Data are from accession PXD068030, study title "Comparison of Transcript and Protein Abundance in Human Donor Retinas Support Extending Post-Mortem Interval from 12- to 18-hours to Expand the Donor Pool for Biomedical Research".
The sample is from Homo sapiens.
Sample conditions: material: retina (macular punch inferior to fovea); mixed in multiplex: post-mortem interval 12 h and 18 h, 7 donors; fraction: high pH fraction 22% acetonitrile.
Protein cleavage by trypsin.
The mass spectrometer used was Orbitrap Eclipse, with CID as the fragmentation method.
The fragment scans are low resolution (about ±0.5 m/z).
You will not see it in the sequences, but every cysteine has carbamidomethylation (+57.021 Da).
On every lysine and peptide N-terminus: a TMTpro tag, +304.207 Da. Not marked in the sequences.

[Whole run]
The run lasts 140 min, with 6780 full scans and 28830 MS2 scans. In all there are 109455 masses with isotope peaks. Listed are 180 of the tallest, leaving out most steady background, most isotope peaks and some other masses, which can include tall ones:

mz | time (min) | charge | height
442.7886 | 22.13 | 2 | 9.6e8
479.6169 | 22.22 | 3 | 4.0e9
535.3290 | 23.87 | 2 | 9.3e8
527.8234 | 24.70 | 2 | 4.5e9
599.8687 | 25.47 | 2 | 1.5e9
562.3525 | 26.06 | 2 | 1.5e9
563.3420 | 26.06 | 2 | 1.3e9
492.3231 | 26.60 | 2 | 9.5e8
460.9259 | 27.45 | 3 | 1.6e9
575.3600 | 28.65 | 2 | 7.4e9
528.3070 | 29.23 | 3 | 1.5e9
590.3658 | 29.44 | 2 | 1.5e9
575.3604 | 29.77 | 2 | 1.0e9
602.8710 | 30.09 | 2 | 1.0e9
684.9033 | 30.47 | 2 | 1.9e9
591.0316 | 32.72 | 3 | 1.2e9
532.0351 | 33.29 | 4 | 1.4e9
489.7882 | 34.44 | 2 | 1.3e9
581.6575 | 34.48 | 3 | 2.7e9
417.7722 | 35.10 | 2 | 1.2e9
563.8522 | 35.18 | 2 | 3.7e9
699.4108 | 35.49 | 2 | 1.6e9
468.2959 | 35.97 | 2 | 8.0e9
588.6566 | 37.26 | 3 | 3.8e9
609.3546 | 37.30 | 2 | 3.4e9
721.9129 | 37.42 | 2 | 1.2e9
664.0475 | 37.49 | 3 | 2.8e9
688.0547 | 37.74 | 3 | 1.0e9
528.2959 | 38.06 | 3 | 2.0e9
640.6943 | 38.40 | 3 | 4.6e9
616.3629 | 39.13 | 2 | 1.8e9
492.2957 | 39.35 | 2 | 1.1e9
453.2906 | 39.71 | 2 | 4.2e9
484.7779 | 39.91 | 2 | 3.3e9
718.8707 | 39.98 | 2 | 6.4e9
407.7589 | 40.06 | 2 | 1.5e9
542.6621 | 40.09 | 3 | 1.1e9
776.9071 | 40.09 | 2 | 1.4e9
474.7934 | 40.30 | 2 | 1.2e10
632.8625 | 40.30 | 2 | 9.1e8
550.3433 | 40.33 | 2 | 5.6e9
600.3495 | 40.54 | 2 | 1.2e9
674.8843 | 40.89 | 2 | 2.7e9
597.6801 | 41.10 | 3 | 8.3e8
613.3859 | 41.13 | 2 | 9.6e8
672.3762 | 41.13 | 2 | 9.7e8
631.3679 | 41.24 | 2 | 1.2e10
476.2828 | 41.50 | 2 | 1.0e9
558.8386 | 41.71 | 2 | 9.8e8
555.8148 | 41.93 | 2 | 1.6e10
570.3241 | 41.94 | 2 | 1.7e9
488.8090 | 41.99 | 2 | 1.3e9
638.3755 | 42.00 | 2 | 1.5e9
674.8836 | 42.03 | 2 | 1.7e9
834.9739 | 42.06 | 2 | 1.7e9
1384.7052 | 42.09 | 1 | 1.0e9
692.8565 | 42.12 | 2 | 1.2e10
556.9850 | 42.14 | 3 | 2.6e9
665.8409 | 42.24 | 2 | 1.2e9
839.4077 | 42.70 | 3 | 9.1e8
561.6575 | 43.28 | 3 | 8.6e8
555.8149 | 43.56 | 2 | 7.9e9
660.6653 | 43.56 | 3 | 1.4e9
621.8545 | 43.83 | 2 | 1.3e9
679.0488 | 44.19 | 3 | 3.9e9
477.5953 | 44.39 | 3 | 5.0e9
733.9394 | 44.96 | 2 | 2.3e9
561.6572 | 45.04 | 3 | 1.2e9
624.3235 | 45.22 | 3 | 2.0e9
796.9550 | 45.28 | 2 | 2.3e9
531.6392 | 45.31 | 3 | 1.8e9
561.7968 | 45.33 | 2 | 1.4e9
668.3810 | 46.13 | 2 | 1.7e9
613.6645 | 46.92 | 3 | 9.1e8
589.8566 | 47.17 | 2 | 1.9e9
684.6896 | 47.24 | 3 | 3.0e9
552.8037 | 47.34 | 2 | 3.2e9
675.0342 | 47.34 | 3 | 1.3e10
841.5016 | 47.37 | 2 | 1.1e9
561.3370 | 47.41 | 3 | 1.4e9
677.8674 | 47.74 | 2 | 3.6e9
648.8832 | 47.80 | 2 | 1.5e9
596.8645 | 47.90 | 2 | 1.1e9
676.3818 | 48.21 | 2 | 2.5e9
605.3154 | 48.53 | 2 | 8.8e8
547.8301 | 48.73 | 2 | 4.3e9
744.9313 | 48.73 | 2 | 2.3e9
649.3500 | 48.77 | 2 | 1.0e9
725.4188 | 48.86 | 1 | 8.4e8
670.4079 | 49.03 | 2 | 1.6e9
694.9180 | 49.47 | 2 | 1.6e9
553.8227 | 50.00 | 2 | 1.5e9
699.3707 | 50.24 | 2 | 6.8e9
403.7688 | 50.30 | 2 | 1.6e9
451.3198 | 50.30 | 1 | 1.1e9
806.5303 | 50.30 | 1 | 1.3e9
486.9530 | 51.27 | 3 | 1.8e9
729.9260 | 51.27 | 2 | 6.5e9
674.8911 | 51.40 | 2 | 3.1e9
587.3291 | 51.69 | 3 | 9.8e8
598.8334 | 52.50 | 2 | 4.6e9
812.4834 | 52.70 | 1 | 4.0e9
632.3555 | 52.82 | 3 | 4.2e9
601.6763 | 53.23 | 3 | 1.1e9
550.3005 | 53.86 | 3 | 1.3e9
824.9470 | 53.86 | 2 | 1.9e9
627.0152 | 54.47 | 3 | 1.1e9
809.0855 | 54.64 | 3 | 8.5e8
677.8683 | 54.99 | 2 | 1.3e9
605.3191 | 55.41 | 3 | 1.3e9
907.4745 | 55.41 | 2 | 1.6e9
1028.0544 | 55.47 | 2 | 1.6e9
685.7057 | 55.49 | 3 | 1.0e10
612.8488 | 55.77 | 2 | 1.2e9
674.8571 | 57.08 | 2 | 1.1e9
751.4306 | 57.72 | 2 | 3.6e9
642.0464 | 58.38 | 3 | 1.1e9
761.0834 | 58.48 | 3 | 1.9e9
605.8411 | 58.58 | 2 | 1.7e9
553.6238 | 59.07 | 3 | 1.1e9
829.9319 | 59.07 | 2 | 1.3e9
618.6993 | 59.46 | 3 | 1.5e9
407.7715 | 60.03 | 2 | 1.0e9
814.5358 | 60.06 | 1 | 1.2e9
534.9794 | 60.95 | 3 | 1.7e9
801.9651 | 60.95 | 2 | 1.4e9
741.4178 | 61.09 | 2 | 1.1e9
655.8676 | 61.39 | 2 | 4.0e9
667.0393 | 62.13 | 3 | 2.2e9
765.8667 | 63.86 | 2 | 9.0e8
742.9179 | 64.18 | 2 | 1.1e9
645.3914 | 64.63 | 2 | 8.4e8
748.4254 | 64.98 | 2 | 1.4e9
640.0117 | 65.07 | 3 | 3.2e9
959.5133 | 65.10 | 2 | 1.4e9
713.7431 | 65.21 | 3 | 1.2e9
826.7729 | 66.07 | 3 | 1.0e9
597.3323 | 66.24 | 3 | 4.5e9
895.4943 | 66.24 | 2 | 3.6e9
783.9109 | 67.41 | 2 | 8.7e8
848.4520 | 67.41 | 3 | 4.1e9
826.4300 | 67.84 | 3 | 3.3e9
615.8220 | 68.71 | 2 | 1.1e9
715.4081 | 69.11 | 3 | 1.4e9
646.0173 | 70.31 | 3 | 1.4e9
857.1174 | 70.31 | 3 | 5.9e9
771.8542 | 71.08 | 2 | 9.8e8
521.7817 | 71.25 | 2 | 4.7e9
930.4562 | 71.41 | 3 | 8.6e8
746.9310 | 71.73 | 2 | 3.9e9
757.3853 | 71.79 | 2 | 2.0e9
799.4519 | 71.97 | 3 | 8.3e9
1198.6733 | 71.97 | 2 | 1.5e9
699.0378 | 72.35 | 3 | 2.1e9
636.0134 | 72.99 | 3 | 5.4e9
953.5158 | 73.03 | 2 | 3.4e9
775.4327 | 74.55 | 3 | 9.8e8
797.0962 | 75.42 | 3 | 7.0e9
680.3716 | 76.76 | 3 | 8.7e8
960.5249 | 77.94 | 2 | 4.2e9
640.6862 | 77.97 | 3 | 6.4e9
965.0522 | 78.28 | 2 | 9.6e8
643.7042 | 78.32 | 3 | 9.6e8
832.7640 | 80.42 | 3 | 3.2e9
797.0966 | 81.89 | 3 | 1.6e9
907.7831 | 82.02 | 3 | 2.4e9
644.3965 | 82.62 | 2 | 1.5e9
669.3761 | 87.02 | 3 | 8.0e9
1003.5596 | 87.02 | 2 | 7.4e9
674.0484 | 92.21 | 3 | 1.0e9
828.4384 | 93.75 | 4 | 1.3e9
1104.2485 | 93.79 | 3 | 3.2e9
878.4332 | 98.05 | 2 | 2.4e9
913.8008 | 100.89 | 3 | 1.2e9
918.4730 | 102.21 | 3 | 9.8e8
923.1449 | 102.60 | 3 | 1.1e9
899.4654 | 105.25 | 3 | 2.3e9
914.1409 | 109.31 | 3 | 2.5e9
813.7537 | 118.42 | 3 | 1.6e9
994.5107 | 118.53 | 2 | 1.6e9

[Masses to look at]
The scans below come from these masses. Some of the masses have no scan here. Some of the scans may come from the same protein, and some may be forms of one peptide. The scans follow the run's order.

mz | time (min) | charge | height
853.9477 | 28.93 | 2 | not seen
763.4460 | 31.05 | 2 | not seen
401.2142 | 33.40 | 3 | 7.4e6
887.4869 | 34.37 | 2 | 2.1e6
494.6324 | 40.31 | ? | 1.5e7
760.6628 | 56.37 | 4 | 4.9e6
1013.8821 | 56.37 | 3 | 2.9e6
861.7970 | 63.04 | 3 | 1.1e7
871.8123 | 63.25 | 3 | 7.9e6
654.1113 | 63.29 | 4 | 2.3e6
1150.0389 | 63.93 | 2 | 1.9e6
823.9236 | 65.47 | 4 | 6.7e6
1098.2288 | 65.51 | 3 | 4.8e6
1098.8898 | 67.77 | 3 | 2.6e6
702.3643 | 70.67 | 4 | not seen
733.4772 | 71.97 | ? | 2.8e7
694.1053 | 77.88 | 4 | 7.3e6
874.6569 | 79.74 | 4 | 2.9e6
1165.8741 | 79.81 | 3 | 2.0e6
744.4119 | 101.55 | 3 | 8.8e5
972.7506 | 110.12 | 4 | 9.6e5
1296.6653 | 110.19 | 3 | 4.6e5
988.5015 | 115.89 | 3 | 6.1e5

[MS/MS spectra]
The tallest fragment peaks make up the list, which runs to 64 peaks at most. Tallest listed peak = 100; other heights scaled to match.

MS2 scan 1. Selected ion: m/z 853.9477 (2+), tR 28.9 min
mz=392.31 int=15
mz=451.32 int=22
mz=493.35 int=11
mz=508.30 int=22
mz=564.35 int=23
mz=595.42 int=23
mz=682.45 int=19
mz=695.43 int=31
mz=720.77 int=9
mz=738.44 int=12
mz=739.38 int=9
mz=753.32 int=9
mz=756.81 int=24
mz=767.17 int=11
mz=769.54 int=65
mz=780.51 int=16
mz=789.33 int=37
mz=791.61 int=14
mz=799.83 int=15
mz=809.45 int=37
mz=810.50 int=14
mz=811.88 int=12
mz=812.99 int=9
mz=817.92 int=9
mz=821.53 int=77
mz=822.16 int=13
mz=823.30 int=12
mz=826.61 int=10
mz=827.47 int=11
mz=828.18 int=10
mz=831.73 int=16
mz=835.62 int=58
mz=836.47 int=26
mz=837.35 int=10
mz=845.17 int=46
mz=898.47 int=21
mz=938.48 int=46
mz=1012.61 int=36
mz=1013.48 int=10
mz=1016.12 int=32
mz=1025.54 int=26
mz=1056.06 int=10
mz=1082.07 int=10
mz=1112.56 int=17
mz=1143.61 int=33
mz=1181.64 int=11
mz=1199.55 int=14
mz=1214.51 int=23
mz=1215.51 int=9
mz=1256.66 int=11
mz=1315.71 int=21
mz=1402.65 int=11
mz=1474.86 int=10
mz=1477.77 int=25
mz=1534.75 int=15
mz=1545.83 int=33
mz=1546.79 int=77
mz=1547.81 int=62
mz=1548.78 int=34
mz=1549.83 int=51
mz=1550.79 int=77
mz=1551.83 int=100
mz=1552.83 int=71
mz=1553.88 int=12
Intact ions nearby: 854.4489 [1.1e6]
Peak identities:
451.32  y1+
508.30  y2+
595.42  y3+
682.45  y4+
769.54  y5+
898.47  y6+
1012.61  y7+
1143.61  y8+
1214.51  y9+
1315.71  y10+
392.31  b1+
493.35  b2+
564.35  b3+
695.43  b4+
809.45  b5+
938.48  b6+
1025.54  b7+
1112.56  b8+
1199.55  b9+
1256.66  b10+
1181.64  b9-H2O+
845.17  p-H2O++
810.50  b5+ iso1
1013.48  y7+ iso1
1215.51  y9+ iso1
Proposed sequence: STAMNESSSGK
Match probability: 0.99
Close rivals: none in contention

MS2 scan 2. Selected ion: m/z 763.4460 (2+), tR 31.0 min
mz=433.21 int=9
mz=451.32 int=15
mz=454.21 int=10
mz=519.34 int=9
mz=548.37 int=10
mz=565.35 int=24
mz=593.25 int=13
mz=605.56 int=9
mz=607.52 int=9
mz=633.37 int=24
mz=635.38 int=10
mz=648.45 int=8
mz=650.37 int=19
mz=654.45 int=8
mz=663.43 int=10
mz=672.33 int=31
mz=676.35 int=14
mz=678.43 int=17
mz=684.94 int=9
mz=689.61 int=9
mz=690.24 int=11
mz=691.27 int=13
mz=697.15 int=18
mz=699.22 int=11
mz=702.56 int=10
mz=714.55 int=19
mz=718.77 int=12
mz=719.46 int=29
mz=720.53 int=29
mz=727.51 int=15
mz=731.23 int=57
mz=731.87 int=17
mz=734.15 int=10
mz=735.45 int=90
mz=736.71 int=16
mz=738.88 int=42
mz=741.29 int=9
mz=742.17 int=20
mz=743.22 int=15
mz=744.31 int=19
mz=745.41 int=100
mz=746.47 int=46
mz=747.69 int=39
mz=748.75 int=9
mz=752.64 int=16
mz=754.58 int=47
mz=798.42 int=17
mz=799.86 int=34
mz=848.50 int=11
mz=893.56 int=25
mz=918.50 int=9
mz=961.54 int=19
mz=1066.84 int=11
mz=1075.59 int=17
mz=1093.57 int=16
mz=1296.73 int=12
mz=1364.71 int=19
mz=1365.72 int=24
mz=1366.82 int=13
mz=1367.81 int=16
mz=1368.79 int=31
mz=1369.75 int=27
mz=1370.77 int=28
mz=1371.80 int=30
Peak identities:
451.32  y1+
565.35  y2+
678.43  y3+
893.56  y5+
1093.57  y7+
433.21  b1+
633.37  b3+
720.53  b4+
848.50  b5+
961.54  b6+
1075.59  b7+
548.37  y2-NH3+
754.58  p-H2O++
Proposed sequence: QAESQINK
Match probability: 0.99
Close rivals: none in contention

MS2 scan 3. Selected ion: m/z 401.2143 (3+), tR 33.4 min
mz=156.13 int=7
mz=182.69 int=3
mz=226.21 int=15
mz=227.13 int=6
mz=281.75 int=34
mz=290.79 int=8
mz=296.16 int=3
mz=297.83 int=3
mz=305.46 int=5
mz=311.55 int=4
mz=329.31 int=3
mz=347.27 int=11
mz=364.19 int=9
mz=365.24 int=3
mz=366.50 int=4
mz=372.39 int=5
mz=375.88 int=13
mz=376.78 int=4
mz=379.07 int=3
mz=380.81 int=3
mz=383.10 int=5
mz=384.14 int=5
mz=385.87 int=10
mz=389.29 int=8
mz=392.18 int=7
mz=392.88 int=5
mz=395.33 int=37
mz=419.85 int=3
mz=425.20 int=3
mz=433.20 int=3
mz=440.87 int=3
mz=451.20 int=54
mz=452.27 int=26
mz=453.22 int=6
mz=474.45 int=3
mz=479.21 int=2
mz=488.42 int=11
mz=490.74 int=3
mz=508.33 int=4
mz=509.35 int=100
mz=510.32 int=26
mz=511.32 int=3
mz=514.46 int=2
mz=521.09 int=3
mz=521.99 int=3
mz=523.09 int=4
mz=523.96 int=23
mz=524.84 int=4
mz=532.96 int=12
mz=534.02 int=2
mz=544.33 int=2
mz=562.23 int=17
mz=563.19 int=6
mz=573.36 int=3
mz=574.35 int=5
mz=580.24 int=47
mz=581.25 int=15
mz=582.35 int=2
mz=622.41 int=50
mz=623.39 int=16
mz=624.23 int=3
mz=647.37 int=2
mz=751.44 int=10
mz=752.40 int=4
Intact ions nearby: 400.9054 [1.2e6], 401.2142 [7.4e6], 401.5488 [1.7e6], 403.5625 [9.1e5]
Peak identities:
156.13  y1+
364.19  y3+
451.20  y4+
226.21  y4++
580.24  y5+
290.79  y5++
347.27  y6++
375.88  y7++
509.35  b2+
622.41  b3+
751.44  b4+
488.42  b6++
523.96  b7++
562.23  y5-H2O+
281.75  y5-H2O++
395.33  p-H2O+++
365.24  y3+ iso1
510.32  b2+ iso1
563.19  y5-H2O+ iso1
581.25  y5+ iso1
623.39  b3+ iso1
752.40  b4+ iso1
Proposed sequence: FGLESHAH
Match probability: 0.99
Close rivals: none in contention

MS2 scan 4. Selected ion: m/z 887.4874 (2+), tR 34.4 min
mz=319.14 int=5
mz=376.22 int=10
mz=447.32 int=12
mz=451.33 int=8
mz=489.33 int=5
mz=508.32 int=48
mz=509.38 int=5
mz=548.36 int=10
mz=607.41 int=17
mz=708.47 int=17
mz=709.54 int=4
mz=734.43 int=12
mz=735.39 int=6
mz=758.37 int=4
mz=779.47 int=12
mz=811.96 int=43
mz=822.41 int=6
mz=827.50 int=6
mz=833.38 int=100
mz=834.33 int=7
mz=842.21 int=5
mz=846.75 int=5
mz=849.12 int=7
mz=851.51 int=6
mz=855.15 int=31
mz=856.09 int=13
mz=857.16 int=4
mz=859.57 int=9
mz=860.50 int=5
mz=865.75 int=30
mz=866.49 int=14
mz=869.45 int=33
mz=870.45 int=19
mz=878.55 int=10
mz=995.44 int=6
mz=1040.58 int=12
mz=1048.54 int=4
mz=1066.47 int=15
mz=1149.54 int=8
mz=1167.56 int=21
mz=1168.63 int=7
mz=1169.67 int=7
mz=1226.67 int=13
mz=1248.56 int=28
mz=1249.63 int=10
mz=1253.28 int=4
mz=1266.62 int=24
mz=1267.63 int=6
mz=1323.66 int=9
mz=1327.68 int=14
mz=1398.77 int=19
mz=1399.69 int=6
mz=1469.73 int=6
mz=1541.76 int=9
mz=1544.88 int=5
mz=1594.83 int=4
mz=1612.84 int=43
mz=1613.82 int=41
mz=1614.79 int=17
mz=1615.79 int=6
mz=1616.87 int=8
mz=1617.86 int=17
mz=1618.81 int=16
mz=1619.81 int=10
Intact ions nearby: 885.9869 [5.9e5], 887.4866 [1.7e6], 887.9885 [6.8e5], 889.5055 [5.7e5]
Peak identities:
451.33  y1+
508.32  y2+
607.41  y3+
708.47  y4+
779.47  y5+
1040.58  y7+
1226.67  y9+
1327.68  y10+
1398.77  y11+
376.22  b1+
447.32  b2+
548.36  b3+
734.43  b5+
995.44  b7+
1066.47  b8+
1167.56  b9+
1266.62  b10+
1323.66  b11+
1048.54  b8-H2O+
1149.54  b9-H2O+
1248.56  b10-H2O+
866.49  a6+
878.55  p-H2O++
509.38  y2+ iso1
709.54  y4+ iso1
735.39  b5+ iso1
1168.63  b9+ iso1
1249.63  b10-H2O+ iso1
1267.63  b10+ iso1
1399.69  y11+ iso1
Proposed sequence: AATGECTATVGK
Match probability: 0.99
Close rivals: none in contention

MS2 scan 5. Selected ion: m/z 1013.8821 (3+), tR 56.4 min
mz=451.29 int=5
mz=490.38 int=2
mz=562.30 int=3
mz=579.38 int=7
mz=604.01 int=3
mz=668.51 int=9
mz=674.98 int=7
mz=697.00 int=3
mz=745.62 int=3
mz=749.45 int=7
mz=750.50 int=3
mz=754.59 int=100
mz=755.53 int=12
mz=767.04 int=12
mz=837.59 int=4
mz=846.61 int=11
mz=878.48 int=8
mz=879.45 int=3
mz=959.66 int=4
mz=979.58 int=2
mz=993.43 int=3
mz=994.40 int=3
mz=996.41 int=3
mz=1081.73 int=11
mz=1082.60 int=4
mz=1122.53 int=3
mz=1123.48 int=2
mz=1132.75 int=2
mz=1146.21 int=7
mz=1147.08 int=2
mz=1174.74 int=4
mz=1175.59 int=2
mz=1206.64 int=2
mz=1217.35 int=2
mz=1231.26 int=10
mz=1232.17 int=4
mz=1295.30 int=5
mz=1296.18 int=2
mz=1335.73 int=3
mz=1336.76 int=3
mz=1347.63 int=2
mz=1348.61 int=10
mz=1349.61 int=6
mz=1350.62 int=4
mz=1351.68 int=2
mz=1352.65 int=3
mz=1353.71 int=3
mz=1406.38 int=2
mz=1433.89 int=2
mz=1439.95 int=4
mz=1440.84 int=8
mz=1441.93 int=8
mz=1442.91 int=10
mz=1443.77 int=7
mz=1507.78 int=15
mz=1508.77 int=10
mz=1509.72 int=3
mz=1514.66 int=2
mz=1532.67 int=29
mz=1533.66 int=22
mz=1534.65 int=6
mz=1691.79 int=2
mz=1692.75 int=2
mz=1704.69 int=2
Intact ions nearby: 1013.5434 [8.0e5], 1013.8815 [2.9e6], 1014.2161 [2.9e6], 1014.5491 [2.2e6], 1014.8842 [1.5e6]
Peak identities:
451.29  y1+
579.38  y2+
749.45  y4+
878.48  y5+
1122.53  y7+
1348.61  y9+
674.98  y9++
1532.67  y11+
767.04  y11++
1704.69  y13+
979.58  b3+
490.38  b3++
1206.64  b6+
604.01  b6++
1335.73  b7+
668.51  b7++
697.00  b8++
1507.78  b9+
754.59  b9++
1691.79  b11+
846.61  b11++
959.66  b13++
1081.73  b15++
1146.21  b16++
1174.74  b17++
1231.26  b18++
1295.30  b19++
750.50  y4+ iso1
879.45  y5+ iso1
1123.48  y7+ iso1
1336.76  b7+ iso1
1349.61  y9+ iso1
1508.77  b9+ iso1
1533.66  y11+ iso1
1692.75  b11+ iso1
Proposed sequence: KELGGLEGDPSPEEDEGIQK
Match probability: 0.99
Close rivals: none in contention

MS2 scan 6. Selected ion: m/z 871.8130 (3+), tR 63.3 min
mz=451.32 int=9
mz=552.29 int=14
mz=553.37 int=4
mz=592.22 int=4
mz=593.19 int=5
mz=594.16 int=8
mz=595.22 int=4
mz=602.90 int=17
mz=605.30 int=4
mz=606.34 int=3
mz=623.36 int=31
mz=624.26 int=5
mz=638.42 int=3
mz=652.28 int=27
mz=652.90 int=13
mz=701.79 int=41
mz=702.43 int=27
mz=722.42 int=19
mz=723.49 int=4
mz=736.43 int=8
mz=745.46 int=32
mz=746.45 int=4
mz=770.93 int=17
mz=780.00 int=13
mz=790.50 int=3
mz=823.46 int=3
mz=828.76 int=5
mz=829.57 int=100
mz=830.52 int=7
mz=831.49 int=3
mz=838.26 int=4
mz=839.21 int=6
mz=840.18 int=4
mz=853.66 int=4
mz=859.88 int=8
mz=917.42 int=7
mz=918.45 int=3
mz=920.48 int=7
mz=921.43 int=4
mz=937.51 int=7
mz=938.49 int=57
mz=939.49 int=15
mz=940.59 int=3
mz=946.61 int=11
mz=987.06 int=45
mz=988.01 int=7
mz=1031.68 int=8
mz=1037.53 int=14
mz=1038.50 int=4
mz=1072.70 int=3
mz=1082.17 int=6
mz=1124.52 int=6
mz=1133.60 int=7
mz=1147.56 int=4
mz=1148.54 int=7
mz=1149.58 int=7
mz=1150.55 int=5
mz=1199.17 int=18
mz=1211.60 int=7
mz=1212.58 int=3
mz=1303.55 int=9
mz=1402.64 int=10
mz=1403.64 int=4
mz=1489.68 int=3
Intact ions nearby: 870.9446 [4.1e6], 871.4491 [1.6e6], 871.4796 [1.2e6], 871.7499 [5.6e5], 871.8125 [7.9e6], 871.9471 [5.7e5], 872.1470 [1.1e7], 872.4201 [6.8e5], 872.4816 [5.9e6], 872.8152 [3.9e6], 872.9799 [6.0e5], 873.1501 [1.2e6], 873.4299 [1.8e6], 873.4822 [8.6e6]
Peak identities:
451.32  y1+
552.29  y2+
623.36  y3+
722.42  y4+
823.46  y5+
938.49  y6+
1037.53  y7+
1124.52  y8+
1211.60  y9+
917.42  b6+
1133.60  b8+
602.90  b9++
1303.55  b10+
652.28  b10++
1402.64  b11+
701.79  b11++
1489.68  b12+
745.46  b12++
946.61  b16++
1031.68  b18++
920.48  y6-H2O+
736.43  b12-H2O++
780.00  b13-H2O++
829.57  b14-H2O++
937.51  b16-H2O++
987.06  b17-H2O++
553.37  y2+ iso1
624.26  y3+ iso1
723.49  y4+ iso1
918.45  b6+ iso1
939.49  y6+ iso1
1038.50  y7+ iso1
1212.58  y9+ iso1
1403.64  b11+ iso1
Proposed sequence: EQANAVSEAVVSSVN(+0.98)TVATK
Match probability: 0.98
Close rivals: none in contention

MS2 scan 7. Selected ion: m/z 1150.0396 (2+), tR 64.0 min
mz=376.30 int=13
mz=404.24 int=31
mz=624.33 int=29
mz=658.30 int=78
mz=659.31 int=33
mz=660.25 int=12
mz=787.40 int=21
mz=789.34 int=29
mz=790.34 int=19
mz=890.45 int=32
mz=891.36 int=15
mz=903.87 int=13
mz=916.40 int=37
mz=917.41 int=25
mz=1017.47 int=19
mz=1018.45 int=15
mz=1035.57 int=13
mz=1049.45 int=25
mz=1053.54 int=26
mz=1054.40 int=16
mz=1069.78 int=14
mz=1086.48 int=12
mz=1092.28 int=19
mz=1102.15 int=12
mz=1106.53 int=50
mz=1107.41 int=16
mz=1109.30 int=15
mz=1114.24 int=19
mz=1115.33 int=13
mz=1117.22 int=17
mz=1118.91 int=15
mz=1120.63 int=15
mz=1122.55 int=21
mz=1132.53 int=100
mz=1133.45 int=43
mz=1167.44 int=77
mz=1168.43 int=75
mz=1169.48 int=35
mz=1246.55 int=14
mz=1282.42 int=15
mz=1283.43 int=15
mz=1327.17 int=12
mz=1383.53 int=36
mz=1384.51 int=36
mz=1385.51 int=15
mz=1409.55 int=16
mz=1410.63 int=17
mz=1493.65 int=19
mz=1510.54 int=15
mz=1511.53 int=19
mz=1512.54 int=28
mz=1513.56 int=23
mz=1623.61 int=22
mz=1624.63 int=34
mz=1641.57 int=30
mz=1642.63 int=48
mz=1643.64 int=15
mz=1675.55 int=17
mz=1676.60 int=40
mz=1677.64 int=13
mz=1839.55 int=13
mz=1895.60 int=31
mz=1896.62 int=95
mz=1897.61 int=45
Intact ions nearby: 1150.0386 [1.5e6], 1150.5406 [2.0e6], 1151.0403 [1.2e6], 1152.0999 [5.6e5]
Peak identities:
658.30  y6+
789.34  y7+
890.45  y8+
1053.54  y9+
1167.44  y10+
1282.42  y11+
1383.53  y12+
1512.54  y13+
1675.55  y14+
1895.60  y16+
404.24  b1+
624.33  b3+
787.40  b4+
916.40  b5+
1017.47  b6+
1132.53  b7+
1246.55  b8+
1409.55  b9+
1510.54  b10+
1641.57  b11+
1493.65  b10-NH3+
1623.61  b11-H2O+
376.30  a1+
659.31  y6+ iso1
790.34  y7+ iso1
891.36  y8+ iso1
917.41  b5+ iso1
1018.45  b6+ iso1
1054.40  y9+ iso1
1133.45  b7+ iso1
1283.43  y11+ iso1
1384.51  y12+ iso1
1410.63  b9+ iso1
1513.56  y13+ iso1
Proposed sequence: VGYYETDNYTMPSPAMR
Match probability: 0.99
Close rivals: none in contention

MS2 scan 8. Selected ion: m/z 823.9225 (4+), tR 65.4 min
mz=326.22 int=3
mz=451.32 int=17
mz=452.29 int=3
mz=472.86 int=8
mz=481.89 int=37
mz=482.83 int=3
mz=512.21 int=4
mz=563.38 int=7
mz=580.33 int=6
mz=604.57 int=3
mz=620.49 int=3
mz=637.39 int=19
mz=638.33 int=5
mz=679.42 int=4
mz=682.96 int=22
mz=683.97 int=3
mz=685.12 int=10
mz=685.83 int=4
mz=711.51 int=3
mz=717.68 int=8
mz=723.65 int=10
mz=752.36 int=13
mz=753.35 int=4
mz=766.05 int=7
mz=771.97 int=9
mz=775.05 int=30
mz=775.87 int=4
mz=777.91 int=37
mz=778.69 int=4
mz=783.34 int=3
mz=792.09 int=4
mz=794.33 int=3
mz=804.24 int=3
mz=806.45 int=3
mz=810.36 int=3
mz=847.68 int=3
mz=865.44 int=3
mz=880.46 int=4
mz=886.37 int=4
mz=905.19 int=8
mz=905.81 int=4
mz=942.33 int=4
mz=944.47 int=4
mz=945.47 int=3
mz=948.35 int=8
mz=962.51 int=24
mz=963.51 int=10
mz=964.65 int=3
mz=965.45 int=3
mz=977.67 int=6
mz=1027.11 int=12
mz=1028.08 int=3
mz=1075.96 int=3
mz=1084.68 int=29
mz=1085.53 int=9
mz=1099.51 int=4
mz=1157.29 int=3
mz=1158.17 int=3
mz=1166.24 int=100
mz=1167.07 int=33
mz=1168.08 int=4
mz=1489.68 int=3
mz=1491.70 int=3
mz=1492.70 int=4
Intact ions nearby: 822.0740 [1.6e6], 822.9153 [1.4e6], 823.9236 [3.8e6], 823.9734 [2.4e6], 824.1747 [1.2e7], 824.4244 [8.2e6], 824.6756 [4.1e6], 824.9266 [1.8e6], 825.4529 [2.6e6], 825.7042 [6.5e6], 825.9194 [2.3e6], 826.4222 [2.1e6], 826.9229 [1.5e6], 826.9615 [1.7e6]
Peak identities:
451.32  y1+
580.33  y2+
637.39  y3+
752.36  y4+
865.44  y5+
962.51  y6+
481.89  y6++
679.42  b3+
794.33  b4+
682.96  b9++
775.05  b11++
977.67  b15++
1027.11  b16++
1084.68  b17++
1166.24  b18++
944.47  y6-H2O+
638.33  y3+ iso1
753.35  y4+ iso1
963.51  y6+ iso1
Proposed sequence: FNIDGNNERPSPPPNVDYPLDGEK
Match probability: 0.99
Close rivals: none in contention

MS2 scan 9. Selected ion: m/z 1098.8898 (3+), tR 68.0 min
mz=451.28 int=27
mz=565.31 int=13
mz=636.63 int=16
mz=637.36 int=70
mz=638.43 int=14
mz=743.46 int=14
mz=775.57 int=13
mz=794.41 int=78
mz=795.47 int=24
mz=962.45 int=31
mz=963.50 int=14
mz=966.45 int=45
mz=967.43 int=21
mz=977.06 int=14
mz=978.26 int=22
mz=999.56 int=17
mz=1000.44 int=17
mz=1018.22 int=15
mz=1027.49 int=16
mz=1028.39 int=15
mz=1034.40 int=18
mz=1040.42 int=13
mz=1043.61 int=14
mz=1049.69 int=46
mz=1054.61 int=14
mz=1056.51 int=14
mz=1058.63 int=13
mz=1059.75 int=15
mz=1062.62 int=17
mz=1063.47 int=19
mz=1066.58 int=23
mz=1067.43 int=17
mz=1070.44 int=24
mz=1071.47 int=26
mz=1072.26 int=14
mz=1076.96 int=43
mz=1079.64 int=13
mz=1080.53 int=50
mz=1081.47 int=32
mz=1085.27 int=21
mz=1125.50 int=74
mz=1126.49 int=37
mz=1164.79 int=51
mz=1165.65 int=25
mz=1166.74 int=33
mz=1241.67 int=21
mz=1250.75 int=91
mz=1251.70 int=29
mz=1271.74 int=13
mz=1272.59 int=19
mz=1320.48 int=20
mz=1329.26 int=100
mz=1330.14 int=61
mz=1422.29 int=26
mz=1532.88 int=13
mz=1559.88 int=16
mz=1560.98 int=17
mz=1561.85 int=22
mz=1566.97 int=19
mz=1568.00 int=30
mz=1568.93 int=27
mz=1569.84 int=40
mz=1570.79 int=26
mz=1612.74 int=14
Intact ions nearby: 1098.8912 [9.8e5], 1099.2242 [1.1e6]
Peak identities:
451.28  y1+
637.36  y3+
962.45  y6+
1125.50  y7+
1164.79  y18++
1250.75  y20++
794.41  b4+
966.45  b6+
1080.53  b7+
775.57  b11++
978.26  b15++
1027.49  b16++
1085.27  b17++
1166.74  b18++
1271.74  b20++
1329.26  b21++
1422.29  b23++
1241.67  y20-H2O++
1063.47  b7-NH3+
638.43  y3+ iso1
795.47  b4+ iso1
963.50  y6+ iso1
967.43  b6+ iso1
1081.47  b7+ iso1
1126.49  y7+ iso1
Proposed sequence: FNIDGN(+0.98)NERPSPPPNVDYPLDGEK as its M+1 isotope
Match probability: 0.85
Close rivals: FNIDGNNERPSPPPN(+0.98)VDYPLDGEK as its M+1 isotope, probability 0.05

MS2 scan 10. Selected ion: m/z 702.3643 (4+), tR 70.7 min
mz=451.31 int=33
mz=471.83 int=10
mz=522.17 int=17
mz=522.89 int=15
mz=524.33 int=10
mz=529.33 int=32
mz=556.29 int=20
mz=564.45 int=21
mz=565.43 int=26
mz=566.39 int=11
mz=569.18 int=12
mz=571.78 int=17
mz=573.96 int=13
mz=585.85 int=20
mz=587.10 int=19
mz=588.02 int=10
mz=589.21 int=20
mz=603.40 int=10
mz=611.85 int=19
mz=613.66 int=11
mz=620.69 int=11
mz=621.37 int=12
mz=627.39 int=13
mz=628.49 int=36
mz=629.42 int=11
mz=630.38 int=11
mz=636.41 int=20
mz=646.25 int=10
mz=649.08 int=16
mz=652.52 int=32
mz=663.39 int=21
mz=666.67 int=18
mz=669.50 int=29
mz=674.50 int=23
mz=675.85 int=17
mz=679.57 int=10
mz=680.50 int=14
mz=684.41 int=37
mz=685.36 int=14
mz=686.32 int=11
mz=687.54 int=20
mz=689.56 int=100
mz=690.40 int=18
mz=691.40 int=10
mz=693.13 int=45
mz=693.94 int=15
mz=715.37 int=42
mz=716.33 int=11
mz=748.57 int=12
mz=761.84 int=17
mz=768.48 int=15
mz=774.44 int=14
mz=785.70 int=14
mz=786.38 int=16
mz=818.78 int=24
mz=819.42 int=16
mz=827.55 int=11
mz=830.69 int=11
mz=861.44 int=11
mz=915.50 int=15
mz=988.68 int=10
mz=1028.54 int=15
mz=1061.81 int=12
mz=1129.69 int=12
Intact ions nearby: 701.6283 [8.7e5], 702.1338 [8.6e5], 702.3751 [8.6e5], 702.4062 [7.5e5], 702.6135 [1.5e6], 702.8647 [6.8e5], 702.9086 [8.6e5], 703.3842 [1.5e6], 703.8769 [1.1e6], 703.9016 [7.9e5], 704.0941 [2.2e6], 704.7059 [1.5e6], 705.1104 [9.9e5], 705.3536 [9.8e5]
Peak identities:
451.31  y1+
564.45  y2+
663.39  y3+
915.50  y5+
768.48  y10++
556.29  b2+
684.41  b3+
471.83  b5++
529.33  b6++
585.85  b7++
636.41  b8++
774.44  b10++
715.37  b15+++
685.36  b3+ iso1
Proposed sequence: NHQEEDLTEFLCAN(+0.98)HVLK
Match probability: 0.95
Close rivals: none in contention

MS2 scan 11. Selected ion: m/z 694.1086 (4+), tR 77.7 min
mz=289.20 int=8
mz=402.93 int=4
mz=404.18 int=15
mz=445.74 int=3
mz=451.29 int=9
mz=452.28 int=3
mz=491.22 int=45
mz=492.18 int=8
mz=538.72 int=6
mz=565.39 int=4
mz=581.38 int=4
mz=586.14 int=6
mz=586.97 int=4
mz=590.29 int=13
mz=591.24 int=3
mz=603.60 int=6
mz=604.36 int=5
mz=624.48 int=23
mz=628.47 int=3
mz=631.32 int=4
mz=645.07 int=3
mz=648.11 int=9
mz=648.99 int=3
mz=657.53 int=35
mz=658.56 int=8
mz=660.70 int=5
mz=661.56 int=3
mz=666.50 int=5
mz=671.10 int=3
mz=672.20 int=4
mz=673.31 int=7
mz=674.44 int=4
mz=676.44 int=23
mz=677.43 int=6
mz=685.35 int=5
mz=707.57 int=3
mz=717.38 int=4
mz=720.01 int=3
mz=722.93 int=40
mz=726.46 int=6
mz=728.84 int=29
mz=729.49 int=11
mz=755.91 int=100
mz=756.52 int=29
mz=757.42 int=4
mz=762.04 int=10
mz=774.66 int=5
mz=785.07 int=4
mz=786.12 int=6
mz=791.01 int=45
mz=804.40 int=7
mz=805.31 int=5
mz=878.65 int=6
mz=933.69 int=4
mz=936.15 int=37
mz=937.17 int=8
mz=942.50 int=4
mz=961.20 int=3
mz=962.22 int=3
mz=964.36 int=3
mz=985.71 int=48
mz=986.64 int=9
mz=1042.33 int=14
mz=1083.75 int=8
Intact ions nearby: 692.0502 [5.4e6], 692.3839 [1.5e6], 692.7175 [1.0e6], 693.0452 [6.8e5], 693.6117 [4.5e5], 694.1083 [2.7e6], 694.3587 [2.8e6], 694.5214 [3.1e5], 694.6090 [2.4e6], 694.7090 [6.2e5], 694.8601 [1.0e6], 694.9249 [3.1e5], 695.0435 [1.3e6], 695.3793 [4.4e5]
Peak identities:
289.20  y3+
404.18  y4+
491.22  y5+
590.29  y6+
804.40  y8+
942.50  y18++
717.38  b12++
878.65  b15++
936.15  b16++
985.71  b17++
1042.33  b18++
673.31  y7-H2O+
1083.75  b19-H2O++
492.18  y5+ iso1
591.24  y6+ iso1
805.31  y8+ iso1
Proposed sequence: GTAEGAVDAMLLHGQDVITVSN(+0.98)GGR
Match probability: 0.98
Close rivals: none in contention

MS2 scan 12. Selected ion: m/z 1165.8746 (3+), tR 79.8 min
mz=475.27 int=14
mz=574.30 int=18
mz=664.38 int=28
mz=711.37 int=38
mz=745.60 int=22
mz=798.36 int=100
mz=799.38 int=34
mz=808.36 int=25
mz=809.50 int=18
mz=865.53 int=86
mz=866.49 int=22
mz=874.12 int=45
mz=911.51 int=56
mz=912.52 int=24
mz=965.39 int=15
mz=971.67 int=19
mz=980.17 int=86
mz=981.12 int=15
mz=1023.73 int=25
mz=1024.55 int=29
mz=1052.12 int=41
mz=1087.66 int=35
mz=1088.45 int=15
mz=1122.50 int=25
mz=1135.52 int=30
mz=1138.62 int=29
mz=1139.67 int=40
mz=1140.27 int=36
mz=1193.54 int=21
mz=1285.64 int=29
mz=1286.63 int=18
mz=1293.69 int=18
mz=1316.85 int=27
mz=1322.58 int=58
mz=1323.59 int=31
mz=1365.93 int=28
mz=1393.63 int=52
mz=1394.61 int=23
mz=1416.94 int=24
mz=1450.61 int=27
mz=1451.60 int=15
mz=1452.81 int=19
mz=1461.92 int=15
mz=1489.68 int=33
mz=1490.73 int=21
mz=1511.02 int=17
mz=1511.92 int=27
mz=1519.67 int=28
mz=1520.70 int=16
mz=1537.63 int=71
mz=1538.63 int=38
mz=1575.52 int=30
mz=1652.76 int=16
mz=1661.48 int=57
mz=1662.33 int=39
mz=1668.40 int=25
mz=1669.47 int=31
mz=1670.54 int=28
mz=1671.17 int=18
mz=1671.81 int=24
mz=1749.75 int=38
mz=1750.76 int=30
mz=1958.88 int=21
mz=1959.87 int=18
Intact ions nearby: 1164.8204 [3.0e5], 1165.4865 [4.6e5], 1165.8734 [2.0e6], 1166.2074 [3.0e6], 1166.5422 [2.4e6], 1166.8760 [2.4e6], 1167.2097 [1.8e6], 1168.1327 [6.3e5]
Peak identities:
475.27  y4+
574.30  y5+
711.37  y6+
798.36  y7+
911.51  y8+
1024.55  y9+
1138.62  y10+
1285.64  y11+
1489.68  y13+
745.60  y13++
874.12  y15++
1958.88  y17+
980.17  y17++
1052.12  y19++
1087.66  y20++
1416.94  y27++
664.38  b3+
808.36  b5+
1122.50  b8+
1193.54  b9+
1322.58  b10+
1393.63  b11+
1450.61  b12+
1537.63  b13+
1749.75  b15+
1461.92  b25++
1511.02  b26++
1575.52  b27++
1661.48  b29++
1519.67  b13-H2O+
1452.81  b25-H2O++
1023.73  y18++ or b18-H2O++
799.38  y7+ iso1
912.52  y8+ iso1
1286.63  y11+ iso1
1323.59  b10+ iso1
1394.61  b11+ iso1
1451.60  b12+ iso1
1490.73  y13+ iso1
1520.70  b13-H2O+ iso1
1538.63  b13+ iso1
1750.76  b15+ iso1
1959.87  y17+ iso1
Proposed sequence: TEEGSGPCAEAGSPDQEGFFNLLSHVQGDR
Match probability: 0.99
Close rivals: none in contention

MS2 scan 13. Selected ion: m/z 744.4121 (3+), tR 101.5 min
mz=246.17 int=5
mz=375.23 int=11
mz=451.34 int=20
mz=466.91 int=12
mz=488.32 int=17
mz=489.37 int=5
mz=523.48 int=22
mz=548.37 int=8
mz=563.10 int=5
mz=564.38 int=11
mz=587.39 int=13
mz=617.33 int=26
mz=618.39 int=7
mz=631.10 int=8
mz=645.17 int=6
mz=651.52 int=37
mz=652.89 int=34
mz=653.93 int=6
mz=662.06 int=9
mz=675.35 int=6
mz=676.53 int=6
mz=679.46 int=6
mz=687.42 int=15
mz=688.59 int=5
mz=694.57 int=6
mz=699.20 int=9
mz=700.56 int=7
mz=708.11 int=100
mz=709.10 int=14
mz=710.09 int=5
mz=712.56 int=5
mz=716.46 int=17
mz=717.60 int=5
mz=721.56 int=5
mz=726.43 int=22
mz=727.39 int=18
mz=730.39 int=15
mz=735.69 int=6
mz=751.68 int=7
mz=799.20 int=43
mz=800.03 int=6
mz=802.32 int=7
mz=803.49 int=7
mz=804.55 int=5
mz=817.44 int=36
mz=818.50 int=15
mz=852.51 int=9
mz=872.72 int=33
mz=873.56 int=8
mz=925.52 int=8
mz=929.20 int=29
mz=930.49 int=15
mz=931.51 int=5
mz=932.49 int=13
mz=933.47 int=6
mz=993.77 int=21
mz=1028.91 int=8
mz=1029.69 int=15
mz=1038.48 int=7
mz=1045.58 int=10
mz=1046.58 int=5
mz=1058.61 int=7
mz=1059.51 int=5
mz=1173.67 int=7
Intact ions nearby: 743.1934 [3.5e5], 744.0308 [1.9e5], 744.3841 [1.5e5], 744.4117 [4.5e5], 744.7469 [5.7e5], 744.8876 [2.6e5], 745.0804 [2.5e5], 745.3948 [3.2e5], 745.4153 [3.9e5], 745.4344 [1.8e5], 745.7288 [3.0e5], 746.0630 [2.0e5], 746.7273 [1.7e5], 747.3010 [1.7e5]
Peak identities:
246.17  y2+
375.23  y3+
488.32  y4+
617.33  y5+
730.39  y6+
817.44  y7+
930.49  y8+
1058.61  y9+
675.35  b3+
803.49  b4+
932.49  b5+
466.91  b5++
1045.58  b6+
523.48  b6++
1173.67  b7+
587.39  b7++
651.52  b8++
708.11  b9++
872.72  b12++
929.20  b13++
993.77  b14++
1028.91  b15++
799.20  b11-H2O++
489.37  y4+ iso1
618.39  y5+ iso1
818.50  y7+ iso1
931.51  y8+ iso1
933.47  b5+ iso1
1046.58  b6+ iso1
1059.51  y9+ iso1
Proposed sequence: QLEQELQQLSLELEAR
Match probability: 0.99
Close rivals: none in contention

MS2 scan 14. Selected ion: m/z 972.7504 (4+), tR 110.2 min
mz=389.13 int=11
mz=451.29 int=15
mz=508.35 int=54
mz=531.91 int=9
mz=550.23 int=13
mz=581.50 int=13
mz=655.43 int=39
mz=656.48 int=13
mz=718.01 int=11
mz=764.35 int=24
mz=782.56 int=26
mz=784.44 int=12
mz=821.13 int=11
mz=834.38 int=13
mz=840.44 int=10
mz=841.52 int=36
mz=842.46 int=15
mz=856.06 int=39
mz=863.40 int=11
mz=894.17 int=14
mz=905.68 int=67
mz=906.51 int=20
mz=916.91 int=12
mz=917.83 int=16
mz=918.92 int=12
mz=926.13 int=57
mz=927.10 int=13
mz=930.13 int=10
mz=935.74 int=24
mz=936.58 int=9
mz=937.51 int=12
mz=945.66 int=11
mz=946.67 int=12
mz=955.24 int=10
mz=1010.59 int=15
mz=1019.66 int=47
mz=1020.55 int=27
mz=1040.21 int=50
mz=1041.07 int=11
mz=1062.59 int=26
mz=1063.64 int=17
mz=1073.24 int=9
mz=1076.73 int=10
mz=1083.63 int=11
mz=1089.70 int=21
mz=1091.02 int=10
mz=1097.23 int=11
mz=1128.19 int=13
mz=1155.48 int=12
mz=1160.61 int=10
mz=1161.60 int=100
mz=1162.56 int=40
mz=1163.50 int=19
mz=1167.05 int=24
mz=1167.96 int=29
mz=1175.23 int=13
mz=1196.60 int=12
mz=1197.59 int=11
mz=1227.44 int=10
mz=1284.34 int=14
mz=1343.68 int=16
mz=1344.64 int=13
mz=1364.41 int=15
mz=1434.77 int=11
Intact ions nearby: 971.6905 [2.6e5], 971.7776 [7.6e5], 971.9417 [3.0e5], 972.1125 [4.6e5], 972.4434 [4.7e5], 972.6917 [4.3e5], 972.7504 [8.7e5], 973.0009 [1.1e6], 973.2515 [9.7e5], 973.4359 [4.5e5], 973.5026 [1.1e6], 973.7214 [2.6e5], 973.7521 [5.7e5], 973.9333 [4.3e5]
Peak identities:
451.29  y1+
508.35  y2+
655.43  y3+
784.44  y4+
841.52  y5+
1083.63  y7+
821.13  y13++
926.13  y15++
1040.21  y17++
1089.70  y18++
1284.34  y21++
1364.41  y22++
834.38  b5+
1062.59  b7+
1161.60  b8+
1434.77  b10+
856.06  b12++
905.68  b13++
1019.66  b15++
1175.23  b18++
1010.59  b15-H2O++
656.48  y3+ iso1
842.46  y5+ iso1
1063.64  b7+ iso1
1162.56  b8+ iso1
Proposed sequence: EESLAEVVCLEM(+15.99)VDLPLTGAQAELEGEFGK
Match probability: 0.99
Close rivals: none in contention

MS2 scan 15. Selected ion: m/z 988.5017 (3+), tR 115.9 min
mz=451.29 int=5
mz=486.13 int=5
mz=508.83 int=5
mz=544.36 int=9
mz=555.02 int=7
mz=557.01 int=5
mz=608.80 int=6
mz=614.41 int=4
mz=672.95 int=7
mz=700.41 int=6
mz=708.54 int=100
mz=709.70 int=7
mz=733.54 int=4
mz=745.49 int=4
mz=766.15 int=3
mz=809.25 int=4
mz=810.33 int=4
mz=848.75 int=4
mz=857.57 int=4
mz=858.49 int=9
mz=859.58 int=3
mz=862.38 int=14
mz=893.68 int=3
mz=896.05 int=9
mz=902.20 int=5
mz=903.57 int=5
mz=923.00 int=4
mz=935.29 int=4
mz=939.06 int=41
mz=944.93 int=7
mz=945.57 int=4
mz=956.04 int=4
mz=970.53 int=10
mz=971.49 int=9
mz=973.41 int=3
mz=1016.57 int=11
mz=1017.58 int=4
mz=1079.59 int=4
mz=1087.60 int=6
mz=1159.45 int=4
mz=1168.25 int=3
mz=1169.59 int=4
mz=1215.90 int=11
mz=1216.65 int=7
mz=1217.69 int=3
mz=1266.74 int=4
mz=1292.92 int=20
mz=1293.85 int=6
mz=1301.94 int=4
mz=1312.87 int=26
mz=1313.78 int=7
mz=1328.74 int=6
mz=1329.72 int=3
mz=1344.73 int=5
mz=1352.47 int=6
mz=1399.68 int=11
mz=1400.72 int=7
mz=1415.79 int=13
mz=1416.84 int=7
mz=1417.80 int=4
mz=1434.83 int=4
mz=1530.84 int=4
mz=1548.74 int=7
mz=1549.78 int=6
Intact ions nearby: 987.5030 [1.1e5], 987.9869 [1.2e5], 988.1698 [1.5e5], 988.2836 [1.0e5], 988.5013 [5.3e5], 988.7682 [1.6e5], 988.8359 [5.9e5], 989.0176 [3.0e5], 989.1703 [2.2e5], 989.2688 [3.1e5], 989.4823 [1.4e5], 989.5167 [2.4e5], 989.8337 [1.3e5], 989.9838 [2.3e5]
Peak identities:
1548.74  y13+
939.06  y16++
733.54  b4+
903.57  b6+
1016.57  b7+
1087.60  b8+
544.36  b8++
1344.73  b10+
1415.79  b11+
708.54  b11++
893.68  b14++
1215.90  b19++
1292.92  b21-H2O++
1017.58  b7+ iso1
1549.78  y13+ iso1
Proposed sequence: ELADLGLAEQAPCICLEEITATEI
Match probability: 0.90
Close rivals: none in contention

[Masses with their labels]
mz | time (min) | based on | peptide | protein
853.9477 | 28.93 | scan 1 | STAMNESSSGK | RTF2
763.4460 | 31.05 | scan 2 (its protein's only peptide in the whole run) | QAESQINK | KMT2D (rests on one peptide)
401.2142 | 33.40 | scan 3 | FGLESHAH | ABCF1
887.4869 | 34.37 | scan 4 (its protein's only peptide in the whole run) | AATGECTATVGK | KNG1 (rests on one peptide)
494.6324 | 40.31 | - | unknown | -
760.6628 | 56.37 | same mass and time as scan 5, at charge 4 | KELGGLEGDPSPEEDEGIQK | CNPY3
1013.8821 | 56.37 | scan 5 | KELGGLEGDPSPEEDEGIQK | CNPY3
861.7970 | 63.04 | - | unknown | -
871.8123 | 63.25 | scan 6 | EQANAVSEAVVSSVN(+0.98)TVATK | SNCG
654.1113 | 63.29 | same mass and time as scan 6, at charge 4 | EQANAVSEAVVSSVN(+0.98)TVATK | SNCG
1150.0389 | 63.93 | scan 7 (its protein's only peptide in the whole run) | VGYYETDNYTMPSPAMR | FAAH (rests on one peptide)
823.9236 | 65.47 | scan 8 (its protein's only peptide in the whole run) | FNIDGNNERPSPPPNVDYPLDGEK | ACTR10 (rests on one peptide)
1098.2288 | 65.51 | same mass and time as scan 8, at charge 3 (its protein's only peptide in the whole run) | FNIDGNNERPSPPPNVDYPLDGEK | ACTR10 (rests on one peptide)
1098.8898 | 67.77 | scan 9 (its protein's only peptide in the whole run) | FNIDGN(+0.98)NERPSPPPNVDYPLDGEK as its M+1 isotope | ACTR10 (rests on one peptide)
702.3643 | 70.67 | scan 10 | NHQEEDLTEFLCAN(+0.98)HVLK | CNPY3
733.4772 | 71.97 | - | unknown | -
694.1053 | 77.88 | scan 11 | GTAEGAVDAMLLHGQDVITVSN(+0.98)GGR | EMC1
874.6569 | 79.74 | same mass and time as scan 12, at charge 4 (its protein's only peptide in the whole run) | TEEGSGPCAEAGSPDQEGFFNLLSHVQGDR | PCP2 (rests on one peptide)
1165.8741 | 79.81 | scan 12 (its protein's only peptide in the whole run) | TEEGSGPCAEAGSPDQEGFFNLLSHVQGDR | PCP2 (rests on one peptide)
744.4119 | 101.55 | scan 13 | QLEQELQQLSLELEAR | LZTS2
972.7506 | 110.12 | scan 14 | EESLAEVVCLEM(+15.99)VDLPLTGAQAELEGEFGK | EMC1
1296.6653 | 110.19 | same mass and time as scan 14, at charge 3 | EESLAEVVCLEM(+15.99)VDLPLTGAQAELEGEFGK | EMC1
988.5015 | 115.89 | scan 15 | ELADLGLAEQAPCICLEEITATEI | LZTS2

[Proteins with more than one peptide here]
- Scans 5 and 10: 2 peptides of Protein canopy homolog 3 (CNPY3, Q9BT09). These scans cover residues 183-200 and 247-266 of its 278 residues.
- Scans 11 and 14: 2 peptides of ER membrane protein complex subunit 1 (EMC1, Q8N766). These scans cover residues 81-105 and 446-475 of its 993 residues.
- Scans 13 and 15: 2 peptides of Leucine zipper putative tumor suppressor 2 (LZTS2, Q9BRK4). These scans cover residues 630-669 of its 669 residues.